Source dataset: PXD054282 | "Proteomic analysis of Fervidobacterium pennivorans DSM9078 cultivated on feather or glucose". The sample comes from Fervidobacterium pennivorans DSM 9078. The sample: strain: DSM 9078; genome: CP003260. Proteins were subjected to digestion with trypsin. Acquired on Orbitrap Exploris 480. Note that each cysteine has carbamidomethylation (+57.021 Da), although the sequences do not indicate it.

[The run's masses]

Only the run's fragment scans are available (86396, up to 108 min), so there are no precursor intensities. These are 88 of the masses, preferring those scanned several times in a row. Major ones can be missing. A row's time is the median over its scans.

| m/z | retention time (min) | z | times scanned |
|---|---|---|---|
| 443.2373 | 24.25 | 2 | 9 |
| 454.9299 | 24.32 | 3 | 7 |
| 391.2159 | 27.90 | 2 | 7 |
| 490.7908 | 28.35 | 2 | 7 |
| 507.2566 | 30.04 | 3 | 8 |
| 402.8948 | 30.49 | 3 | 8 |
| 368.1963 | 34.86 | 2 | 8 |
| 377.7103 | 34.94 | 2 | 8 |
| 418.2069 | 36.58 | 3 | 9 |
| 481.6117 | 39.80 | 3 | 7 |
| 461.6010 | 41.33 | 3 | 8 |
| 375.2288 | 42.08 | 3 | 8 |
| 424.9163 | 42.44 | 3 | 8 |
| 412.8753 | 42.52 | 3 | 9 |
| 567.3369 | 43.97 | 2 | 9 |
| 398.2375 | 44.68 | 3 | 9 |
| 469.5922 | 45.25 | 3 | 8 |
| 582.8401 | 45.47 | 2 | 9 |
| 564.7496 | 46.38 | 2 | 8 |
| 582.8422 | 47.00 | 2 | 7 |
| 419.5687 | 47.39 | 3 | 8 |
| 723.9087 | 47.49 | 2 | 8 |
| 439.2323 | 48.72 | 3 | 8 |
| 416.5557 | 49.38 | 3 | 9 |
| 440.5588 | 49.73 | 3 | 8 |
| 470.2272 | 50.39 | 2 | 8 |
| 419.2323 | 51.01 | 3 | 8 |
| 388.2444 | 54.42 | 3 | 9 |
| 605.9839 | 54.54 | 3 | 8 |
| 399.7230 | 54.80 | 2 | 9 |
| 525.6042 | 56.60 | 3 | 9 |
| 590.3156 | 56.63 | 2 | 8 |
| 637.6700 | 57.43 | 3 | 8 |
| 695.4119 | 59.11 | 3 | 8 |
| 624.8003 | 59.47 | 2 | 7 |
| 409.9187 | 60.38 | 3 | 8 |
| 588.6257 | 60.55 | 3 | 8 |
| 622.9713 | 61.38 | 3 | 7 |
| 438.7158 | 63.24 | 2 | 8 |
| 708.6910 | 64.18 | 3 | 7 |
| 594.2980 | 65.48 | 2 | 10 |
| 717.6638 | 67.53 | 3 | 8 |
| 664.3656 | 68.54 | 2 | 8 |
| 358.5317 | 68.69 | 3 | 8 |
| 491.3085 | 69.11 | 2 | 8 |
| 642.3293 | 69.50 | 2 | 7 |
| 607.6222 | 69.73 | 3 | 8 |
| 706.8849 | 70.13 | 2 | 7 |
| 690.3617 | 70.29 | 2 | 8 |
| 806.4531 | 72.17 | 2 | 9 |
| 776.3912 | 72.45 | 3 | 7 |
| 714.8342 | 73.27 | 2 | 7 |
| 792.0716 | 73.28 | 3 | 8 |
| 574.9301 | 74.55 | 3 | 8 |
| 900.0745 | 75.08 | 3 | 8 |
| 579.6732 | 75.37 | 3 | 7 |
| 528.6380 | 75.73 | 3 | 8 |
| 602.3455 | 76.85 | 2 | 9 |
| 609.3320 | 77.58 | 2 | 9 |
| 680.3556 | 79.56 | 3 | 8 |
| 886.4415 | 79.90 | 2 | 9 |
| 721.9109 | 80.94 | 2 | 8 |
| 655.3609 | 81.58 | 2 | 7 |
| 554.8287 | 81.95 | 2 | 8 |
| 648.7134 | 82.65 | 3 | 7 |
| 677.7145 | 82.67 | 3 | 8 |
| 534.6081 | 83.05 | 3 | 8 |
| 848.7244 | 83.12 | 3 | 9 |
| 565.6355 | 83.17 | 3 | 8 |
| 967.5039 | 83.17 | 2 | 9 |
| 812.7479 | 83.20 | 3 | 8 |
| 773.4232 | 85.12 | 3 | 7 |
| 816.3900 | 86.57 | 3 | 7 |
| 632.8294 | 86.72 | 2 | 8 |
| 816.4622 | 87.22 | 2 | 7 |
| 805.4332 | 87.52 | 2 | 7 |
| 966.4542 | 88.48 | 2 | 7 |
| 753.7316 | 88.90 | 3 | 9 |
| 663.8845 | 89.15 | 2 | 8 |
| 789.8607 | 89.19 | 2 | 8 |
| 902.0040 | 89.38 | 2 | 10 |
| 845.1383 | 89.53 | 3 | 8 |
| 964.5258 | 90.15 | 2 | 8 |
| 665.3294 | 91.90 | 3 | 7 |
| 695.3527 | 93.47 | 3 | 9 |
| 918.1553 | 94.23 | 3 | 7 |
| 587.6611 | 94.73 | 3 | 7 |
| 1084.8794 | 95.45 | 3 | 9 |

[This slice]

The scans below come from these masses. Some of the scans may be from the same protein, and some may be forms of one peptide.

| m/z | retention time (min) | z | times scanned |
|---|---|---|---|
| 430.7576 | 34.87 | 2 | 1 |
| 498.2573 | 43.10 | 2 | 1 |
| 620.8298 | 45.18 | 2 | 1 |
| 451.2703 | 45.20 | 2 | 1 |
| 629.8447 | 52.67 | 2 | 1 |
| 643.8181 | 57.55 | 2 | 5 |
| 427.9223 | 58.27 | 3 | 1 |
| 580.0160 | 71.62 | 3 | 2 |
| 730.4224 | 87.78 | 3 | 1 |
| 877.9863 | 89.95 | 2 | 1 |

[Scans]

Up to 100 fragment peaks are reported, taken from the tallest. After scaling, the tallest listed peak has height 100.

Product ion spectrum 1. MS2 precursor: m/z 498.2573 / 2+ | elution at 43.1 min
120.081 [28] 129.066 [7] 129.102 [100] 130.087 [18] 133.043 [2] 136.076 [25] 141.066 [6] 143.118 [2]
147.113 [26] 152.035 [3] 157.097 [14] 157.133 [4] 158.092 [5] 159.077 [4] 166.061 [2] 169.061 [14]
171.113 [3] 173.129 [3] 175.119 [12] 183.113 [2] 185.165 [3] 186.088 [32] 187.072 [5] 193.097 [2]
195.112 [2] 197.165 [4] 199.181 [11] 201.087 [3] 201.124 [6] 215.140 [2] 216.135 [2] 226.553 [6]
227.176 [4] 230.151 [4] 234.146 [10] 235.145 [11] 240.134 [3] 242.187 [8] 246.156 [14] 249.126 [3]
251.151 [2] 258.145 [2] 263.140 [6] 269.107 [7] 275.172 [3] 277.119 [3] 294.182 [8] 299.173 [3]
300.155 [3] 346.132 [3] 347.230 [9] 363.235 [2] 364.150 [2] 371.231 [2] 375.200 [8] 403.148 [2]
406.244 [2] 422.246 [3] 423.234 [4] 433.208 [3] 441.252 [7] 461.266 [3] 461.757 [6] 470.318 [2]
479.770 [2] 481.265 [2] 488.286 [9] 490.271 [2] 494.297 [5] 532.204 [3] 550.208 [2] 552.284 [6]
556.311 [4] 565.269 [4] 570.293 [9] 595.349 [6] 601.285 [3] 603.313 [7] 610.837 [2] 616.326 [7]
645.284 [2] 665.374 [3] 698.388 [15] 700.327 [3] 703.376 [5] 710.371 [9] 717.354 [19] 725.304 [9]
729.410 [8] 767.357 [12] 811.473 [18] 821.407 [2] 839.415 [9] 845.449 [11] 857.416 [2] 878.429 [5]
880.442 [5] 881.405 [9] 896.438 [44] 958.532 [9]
Putative peptide: VGEDTFLSK (confident)
Source protein: P-type Cu(+) transporter (Ferpe_1771, H9UE81)
Fragment assignments:
imm(F)	120.081
a_2	129.102
y_1-NH3	130.087
y_1	147.113
b_2	157.097
y_2-H2O	216.135
y_2	234.146
a_3	258.145
y_3	347.230
internal-DTF	364.150
internal-GEDT	403.148
y_4	494.297
y_5	595.349
y_6	710.371
y_7-H2O	821.407
y_7	839.415
y_8-H2O	878.429
y_8	896.438

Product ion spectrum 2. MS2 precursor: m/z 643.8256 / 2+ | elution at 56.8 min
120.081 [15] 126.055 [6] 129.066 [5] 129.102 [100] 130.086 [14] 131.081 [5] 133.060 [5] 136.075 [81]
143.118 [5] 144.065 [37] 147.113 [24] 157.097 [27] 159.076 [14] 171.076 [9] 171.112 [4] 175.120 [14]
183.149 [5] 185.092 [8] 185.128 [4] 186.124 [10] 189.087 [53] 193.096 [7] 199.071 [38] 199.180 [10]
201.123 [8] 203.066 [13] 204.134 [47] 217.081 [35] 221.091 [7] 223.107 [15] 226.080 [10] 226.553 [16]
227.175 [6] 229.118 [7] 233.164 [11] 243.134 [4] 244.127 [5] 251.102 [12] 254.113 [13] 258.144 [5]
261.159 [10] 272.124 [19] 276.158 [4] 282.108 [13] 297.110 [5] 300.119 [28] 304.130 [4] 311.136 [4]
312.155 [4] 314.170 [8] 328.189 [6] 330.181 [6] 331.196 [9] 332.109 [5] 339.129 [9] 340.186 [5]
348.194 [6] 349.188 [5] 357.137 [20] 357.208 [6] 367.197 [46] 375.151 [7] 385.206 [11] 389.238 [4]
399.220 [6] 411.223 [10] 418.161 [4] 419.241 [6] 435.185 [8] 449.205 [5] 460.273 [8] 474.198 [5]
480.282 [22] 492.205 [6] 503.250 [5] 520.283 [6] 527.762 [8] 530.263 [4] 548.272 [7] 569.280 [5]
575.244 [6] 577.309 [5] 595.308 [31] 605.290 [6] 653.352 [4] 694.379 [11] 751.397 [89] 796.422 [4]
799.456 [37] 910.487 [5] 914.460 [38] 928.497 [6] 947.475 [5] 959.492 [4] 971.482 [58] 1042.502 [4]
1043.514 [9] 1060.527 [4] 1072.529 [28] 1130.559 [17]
Putative peptide: GVSDEPLEAIEK (fairly confident)
Source protein: P-type Cu(+) transporter (Ferpe_1771, H9UE81)
Fragment assignments:
a_2	129.102
y_1-NH3	130.086
y_1	147.113
b_2	157.097
b_3	244.127
y_2-H2O	258.144
y_2	276.158
y_3	389.238
y_4	460.273
y_7	799.456
y_8-H2O	910.487
y_8	928.497
y_9	1043.514
y_10	1130.559

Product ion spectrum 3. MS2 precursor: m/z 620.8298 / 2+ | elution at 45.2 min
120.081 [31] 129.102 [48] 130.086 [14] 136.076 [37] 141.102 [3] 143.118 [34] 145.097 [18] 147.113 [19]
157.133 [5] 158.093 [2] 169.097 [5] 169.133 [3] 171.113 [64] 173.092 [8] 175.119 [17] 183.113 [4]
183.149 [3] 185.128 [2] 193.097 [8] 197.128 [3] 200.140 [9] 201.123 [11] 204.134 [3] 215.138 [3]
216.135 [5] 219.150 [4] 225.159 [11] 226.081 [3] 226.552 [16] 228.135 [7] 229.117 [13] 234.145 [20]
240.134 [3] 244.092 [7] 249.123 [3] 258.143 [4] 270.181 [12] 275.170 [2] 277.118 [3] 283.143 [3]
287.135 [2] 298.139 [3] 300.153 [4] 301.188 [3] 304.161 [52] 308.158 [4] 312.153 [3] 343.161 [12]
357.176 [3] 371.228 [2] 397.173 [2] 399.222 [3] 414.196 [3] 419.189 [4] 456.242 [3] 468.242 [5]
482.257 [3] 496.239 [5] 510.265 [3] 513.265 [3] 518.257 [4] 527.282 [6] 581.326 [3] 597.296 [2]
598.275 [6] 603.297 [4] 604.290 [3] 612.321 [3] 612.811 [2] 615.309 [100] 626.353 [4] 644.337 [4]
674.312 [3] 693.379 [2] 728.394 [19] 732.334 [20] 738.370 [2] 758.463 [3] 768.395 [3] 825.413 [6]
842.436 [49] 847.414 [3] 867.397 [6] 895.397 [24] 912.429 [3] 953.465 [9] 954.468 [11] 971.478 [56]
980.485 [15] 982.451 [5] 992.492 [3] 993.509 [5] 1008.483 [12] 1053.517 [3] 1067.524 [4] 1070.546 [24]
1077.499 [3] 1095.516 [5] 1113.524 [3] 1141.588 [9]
Putative peptide: VAVENLPVDER (confident)
Source protein: P-type Cu(+) transporter (Ferpe_1771, H9UE81)
Fragment assignments:
a_2	143.118
y_1-NH3	158.093
internal-PV-CO	169.133
b_2	171.113
y_1	175.119
internal-PV	197.128
internal-NL-CO	200.140
internal-VE-CO	201.123
internal-EN-H2O	226.081
internal-NL	228.135
internal-VE	229.117
internal-EN	244.092
b_3	270.181
y_2-NH3	287.135
internal-AVE	300.153
y_2	304.161
y_5^2	308.158
internal-PVD	312.153
internal-VEN	343.161
internal-ENL	357.176
a_4	371.228
b_4	399.222
internal-AVEN	414.196
y_3	419.189
internal-VENL	456.242
b_5-NH3	496.239
b_5	513.265
y_4	518.257
y_5-H2O	597.296
parent-NH3^2	612.321
y_5	615.309
b_6	626.353
y_6	728.394
y_7-NH3	825.413
y_7	842.436
y_8-H2O	953.465
y_8-H2O iso1	954.468
y_8	971.478
y_9-NH3	1053.517
y_9	1070.546
y_10	1141.588

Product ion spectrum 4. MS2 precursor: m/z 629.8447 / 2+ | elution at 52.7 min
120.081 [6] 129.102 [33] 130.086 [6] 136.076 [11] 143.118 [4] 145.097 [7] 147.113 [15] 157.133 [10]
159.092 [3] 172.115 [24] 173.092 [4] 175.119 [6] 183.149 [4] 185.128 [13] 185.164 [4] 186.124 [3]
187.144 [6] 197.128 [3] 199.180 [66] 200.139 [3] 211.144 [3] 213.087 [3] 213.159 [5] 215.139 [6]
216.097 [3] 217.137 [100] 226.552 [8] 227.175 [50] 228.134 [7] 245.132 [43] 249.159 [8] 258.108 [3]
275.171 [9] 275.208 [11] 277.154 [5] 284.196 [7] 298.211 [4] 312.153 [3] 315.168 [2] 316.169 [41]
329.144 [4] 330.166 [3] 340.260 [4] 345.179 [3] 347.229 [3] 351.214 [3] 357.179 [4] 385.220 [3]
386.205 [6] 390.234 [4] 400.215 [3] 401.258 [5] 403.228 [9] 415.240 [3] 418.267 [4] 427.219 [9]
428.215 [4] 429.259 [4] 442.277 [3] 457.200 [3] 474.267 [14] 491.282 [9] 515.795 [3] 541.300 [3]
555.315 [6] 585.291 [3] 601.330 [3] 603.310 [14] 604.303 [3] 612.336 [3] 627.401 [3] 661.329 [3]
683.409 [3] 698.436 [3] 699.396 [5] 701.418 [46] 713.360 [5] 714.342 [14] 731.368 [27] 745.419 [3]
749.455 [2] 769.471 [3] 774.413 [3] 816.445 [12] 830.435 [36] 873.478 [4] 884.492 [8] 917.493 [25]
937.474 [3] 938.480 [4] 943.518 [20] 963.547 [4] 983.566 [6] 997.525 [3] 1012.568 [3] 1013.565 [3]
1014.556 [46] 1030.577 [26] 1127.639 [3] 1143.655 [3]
Putative peptide: MIALVQEAQGAK (confident)
Source protein: P-type Cu(+) transporter (Ferpe_1771, H9UE81)
Fragment assignments:
y_1-H2O	129.102
y_1-NH3	130.086
y_1	147.113
internal-IA-CO	157.133
internal-IA	185.128
internal-LV-CO	185.164
y_2-H2O	200.139
internal-LV	213.159
a_2	217.137
internal-VQ	228.134
b_2	245.132
internal-QE	258.108
y_3	275.171
internal-ALV	284.196
internal-IAL	298.211
b_3	316.169
internal-QEA	329.144
y_7-H2O^2	357.179
y_4-H2O	385.220
y_4-NH3	386.205
y_4	403.228
internal-VQEA	428.215
internal-QEAQ	457.200
y_5	474.267
y_11-H2O^2	555.315
y_6	603.310
y_7-H2O	713.360
y_7-NH3	714.342
y_7	731.368
y_8	830.435
y_9	943.518
y_10-NH3	997.525
y_10	1014.556
y_11	1127.639

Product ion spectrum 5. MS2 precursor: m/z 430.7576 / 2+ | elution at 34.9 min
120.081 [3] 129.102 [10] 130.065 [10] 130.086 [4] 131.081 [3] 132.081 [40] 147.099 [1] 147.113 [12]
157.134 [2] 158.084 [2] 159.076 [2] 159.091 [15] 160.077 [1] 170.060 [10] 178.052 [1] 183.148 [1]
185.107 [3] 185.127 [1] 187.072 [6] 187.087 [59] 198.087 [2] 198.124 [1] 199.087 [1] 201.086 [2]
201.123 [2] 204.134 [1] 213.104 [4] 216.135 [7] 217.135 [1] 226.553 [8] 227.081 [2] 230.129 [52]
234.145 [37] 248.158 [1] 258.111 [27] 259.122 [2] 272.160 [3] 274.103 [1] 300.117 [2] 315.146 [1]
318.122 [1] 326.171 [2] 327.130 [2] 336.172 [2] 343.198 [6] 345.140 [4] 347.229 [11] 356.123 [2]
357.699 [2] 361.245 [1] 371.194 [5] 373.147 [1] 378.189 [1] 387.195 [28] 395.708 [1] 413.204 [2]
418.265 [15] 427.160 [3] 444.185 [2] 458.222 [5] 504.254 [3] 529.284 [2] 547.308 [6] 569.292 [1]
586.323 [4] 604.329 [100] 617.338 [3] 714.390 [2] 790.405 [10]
Putative peptide: SADIIITK (leaning)
Source protein: P-type Cu(+) transporter (Ferpe_1771, H9UE81), if the peptide is right
Fragment assignments:
y_1-H2O	129.102
y_1-NH3	130.086
a_2	131.081
y_1	147.113
b_2	159.076
y_2	248.158
b_3	274.103
y_3	361.245

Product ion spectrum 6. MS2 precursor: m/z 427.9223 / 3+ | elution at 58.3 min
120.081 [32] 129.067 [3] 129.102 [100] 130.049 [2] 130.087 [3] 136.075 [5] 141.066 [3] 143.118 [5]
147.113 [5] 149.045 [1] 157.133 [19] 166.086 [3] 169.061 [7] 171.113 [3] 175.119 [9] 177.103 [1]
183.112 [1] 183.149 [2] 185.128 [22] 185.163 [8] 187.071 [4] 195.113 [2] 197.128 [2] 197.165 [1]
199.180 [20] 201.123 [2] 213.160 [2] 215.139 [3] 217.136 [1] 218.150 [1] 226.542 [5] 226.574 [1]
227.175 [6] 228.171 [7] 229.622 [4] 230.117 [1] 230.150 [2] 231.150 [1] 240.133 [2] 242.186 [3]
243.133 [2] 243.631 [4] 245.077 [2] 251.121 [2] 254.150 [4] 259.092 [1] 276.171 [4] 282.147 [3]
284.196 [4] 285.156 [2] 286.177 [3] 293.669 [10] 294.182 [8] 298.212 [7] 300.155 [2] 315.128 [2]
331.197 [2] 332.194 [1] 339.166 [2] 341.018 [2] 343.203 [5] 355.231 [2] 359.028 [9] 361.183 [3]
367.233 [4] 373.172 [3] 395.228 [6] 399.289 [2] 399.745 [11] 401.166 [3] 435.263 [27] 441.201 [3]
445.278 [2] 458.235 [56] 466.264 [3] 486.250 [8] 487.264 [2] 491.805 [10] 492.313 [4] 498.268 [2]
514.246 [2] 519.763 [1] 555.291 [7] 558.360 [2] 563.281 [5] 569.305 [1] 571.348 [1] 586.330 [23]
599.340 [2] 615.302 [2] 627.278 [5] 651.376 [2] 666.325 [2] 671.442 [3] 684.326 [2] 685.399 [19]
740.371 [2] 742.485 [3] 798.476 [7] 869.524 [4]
Putative peptide: EGLLALVKPGER (confident)
Source protein: P-type Cu(+) transporter (Ferpe_1771, H9UE81)
Fragment assignments:
b_2-H2O	169.061
y_1	175.119
b_2	187.071
y_4^2	229.622
b_3-H2O	282.147
internal-GLL	284.196
y_5-NH3^2	285.156
y_5^2	293.669
internal-LLA	298.212
b_3	300.155
y_6^2	343.203
internal-GLLA	355.231
y_3	361.183
b_4-H2O	395.228
y_7^2	399.745
y_8^2	435.263
y_4	458.235
b_5-H2O	466.264
y_9^2	491.805
y_5-NH3	569.305
y_5	586.330
y_6	685.399
y_7	798.476
y_8	869.524

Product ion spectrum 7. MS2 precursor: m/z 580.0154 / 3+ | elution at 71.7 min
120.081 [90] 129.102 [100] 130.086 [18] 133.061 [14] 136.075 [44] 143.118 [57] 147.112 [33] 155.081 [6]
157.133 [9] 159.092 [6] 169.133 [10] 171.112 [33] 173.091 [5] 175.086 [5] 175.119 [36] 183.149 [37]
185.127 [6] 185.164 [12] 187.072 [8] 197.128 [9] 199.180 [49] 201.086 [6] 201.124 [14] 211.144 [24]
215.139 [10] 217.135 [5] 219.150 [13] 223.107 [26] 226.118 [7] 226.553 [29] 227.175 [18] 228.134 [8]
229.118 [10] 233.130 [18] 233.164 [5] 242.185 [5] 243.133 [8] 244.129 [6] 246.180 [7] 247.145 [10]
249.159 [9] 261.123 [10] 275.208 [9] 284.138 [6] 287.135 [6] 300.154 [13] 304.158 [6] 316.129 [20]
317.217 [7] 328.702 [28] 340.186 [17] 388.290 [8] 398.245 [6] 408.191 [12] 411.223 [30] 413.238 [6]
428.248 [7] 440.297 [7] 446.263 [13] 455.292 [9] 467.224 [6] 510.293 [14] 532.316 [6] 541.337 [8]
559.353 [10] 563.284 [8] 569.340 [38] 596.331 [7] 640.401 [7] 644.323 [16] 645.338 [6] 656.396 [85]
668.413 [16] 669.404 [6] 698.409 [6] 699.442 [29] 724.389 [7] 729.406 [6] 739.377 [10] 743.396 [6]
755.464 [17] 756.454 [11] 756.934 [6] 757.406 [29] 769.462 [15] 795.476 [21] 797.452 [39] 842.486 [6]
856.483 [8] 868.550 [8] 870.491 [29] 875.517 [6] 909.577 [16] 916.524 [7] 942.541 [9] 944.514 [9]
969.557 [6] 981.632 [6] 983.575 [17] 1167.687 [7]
Putative peptide: IITDKGELLVPIEAVK (confident)
Source protein: P-type Cu(+) transporter (Ferpe_1771, H9UE81)
Fragment assignments:
y_1-H2O	129.102
y_1-NH3	130.086
y_1	147.112
a_2	199.180
b_2	227.175
y_2	246.180
internal-GEL	300.154
y_3	317.217
y_6^2	328.702
internal-PIE	340.186
internal-PIEA	411.223
internal-GELL	413.238
y_4-H2O	428.248
y_4	446.263
internal-PIEAV	510.293
y_5-H2O	541.337
y_6	656.396
y_7	755.464
b_7	757.406
y_8	868.550
b_8	870.491
y_9	981.632
b_9	983.575
y_11	1167.687

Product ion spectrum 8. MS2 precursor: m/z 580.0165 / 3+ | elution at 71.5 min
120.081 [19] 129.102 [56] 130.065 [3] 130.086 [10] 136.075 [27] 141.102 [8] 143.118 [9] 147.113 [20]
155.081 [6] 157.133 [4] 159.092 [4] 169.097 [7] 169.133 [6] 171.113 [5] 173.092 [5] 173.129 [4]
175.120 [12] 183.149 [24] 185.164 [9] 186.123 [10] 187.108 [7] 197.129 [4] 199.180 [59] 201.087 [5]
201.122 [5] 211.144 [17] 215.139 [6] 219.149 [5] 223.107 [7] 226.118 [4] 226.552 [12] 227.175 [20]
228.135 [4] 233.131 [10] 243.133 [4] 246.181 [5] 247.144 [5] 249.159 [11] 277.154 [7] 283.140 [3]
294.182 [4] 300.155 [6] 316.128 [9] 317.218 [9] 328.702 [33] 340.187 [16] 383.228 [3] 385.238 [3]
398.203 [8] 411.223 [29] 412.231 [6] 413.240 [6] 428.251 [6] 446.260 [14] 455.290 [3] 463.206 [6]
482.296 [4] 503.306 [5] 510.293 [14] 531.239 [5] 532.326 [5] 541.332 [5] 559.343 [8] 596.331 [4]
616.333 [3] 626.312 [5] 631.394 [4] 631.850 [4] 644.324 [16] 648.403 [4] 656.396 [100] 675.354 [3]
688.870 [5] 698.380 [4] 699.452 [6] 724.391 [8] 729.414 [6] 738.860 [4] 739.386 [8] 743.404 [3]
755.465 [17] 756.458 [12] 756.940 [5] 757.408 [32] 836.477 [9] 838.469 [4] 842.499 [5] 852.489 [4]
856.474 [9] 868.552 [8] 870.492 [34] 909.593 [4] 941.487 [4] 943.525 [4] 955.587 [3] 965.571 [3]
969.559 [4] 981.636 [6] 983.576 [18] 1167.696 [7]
Same precursor as scan 7 and at about the same time. The peaks in common include that scan's y_3, y_4, y_6, y_6^2, y_7, y_8, y_9 and y_11.
Putative peptide: IITDKGELLVPIEAVK (confident)
Source protein: P-type Cu(+) transporter (Ferpe_1771, H9UE81)
Fragment assignments:
y_1-H2O	129.102
y_1-NH3	130.086
internal-AV-CO	143.118
y_1	147.113
internal-VP-CO	169.133
internal-AV	171.113
internal-EA-CO	173.092
internal-PI-CO	183.149
internal-KG	186.123
internal-VP	197.129
a_2	199.180
internal-EA	201.087
internal-PI	211.144
internal-IT	215.139
b_2	227.175
internal-EL	243.133
y_2	246.181
internal-GEL	300.155
y_3	317.218
y_6^2	328.702
internal-PIE	340.187
internal-PIEA	411.223
internal-GELL	413.240
y_4-H2O	428.251
y_4	446.260
internal-PIEAV	510.293
y_5-H2O	541.332
y_5	559.343
y_12^2	648.403
y_6	656.396
a_7	729.414
y_7	755.465
b_7	757.408
a_8	842.499
b_8-H2O	852.489
y_8	868.552
b_8	870.492
a_9	955.587
b_9-H2O	965.571
y_9	981.636
b_9	983.576
y_11	1167.696

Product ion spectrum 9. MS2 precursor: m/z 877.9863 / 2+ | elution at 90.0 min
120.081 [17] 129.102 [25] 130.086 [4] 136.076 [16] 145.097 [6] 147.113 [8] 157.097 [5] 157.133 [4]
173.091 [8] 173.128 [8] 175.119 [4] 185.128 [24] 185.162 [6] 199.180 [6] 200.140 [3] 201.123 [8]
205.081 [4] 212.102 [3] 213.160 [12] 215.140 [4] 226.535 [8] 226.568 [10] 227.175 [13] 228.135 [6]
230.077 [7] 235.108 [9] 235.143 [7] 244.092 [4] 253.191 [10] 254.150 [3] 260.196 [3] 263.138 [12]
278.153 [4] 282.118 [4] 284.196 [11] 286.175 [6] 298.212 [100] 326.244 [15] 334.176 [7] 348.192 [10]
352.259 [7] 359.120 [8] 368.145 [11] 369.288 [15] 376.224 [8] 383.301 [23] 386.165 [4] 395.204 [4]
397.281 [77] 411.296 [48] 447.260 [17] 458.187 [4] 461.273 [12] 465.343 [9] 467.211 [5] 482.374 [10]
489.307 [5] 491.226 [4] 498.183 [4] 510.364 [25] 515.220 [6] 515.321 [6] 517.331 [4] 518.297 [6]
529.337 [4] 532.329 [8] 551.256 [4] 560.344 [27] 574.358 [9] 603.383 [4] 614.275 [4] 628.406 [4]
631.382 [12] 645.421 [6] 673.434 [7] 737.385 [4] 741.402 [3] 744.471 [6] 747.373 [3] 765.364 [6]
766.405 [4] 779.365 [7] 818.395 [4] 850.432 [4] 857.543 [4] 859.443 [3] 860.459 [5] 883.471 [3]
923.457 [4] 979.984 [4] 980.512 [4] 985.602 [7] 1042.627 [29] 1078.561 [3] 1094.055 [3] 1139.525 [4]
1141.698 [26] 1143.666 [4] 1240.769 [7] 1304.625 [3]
Putative peptide: GVNDEVVGGALNLTGVLK (fairly confident)
Source protein: P-type Cu(+) transporter (Ferpe_1771, H9UE81)
Fragment assignments:
a_2	129.102
y_1-NH3	130.086
y_1	147.113
b_2	157.097
y_2	260.196
b_4	386.165
b_5-NH3	498.183
y_5	517.331
b_6	614.275
y_7	744.471
y_8	857.543
y_10	985.602
y_11	1042.627
y_12	1141.698
y_13	1240.769

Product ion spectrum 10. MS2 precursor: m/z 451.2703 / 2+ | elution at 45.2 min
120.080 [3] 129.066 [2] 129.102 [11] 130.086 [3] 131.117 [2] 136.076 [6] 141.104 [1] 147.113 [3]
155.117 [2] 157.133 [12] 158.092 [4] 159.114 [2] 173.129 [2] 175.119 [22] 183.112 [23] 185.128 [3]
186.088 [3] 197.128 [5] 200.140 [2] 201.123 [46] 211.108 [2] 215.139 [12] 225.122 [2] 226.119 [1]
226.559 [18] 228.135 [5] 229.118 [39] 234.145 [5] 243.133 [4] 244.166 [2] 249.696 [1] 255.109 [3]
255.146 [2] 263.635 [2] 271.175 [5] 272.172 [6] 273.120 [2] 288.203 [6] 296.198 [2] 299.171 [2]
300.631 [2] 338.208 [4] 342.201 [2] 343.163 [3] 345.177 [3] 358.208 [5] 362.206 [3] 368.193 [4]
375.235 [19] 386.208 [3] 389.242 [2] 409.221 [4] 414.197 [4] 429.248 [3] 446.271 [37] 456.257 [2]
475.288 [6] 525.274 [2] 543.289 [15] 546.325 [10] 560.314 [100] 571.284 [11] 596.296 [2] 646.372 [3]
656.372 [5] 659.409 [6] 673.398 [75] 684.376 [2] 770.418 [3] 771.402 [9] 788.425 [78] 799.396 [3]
Putative peptide: ELLALQSK (fairly confident)
Source protein: P-type Cu(+) transporter (Ferpe_1771, H9UE81)
Fragment assignments:
y_1-H2O	129.102
y_1-NH3	130.086
y_1	147.113
a_2	215.139
b_2-H2O	225.122
y_2	234.145
b_2	243.133
b_3-H2O	338.208
y_3-NH3	345.177
y_3	362.206
y_4	475.288
y_5	546.325
y_6	659.409
Probable co-eluting peptide: LDINASIR, charge 2, m/z 451.26; its peaks: y_1 175.119, b_2 229.118, y_2 288.203, b_3 342.201, y_3 375.235, y_4 446.271, y_5 560.314, y_6 673.398, y_7 788.425

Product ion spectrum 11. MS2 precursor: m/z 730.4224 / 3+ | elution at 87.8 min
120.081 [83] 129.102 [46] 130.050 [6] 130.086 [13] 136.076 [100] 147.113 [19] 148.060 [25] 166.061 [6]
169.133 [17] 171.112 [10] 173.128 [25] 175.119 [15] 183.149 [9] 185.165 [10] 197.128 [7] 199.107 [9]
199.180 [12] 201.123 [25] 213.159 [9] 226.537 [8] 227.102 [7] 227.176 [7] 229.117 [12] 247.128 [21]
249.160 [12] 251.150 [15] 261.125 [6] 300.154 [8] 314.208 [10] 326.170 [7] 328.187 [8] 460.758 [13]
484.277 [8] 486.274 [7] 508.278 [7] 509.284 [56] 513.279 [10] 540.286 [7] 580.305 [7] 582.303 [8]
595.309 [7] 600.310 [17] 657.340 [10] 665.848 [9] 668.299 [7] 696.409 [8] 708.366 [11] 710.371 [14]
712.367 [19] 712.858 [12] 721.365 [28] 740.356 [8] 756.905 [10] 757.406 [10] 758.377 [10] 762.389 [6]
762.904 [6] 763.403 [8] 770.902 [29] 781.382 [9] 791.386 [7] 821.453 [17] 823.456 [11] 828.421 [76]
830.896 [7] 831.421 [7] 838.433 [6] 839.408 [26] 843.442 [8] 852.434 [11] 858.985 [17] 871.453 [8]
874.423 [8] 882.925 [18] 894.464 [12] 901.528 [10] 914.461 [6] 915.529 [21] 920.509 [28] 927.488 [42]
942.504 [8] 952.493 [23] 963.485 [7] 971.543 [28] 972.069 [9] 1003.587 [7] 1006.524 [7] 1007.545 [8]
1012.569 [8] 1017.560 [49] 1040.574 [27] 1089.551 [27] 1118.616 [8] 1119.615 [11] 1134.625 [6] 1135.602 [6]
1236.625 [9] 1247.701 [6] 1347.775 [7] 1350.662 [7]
Putative peptide: EGLLALVKPGERIPADGIIVE (leaning)
Source protein: P-type Cu(+) transporter (Ferpe_1771, H9UE81), if the peptide is right
Fragment assignments:
y_1-H2O	130.050
y_1	148.060
y_2-H2O	229.117
y_2	247.128
b_3	300.154
b_5	484.277
b_17^2	858.985
b_18^2	915.529
b_19^2	972.069

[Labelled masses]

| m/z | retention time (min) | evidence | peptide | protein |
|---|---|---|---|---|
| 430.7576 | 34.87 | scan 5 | SADIIITK (uncertain) | P-type Cu(+) transporter (H9UE81), if the peptide is right |
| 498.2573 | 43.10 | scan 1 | VGEDTFLSK | P-type Cu(+) transporter (H9UE81) |
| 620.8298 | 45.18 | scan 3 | VAVENLPVDER | P-type Cu(+) transporter (H9UE81) |
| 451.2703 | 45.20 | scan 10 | ELLALQSK | P-type Cu(+) transporter (H9UE81) |
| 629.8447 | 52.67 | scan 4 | MIALVQEAQGAK | P-type Cu(+) transporter (H9UE81) |
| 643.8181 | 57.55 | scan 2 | GVSDEPLEAIEK | P-type Cu(+) transporter (H9UE81) |
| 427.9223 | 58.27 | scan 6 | EGLLALVKPGER | P-type Cu(+) transporter (H9UE81) |
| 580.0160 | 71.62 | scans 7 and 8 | IITDKGELLVPIEAVK | P-type Cu(+) transporter (H9UE81) |
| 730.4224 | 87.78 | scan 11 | EGLLALVKPGERIPADGIIVE (uncertain) | P-type Cu(+) transporter (H9UE81), if the peptide is right |
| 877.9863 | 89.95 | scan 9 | GVNDEVVGGALNLTGVLK | P-type Cu(+) transporter (H9UE81) |

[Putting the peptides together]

- Scans 1, 2, 3, 4, 6, 7, 8, 9 and 10: 8 peptides of P-type Cu(+) transporter (Ferpe_1771, H9UE81). These scans cover residues 66-77, 205-212, 216-243, 272-289, 295-315 and 443-453 of its 727 residues. Scans 5 and 11 may belong here too.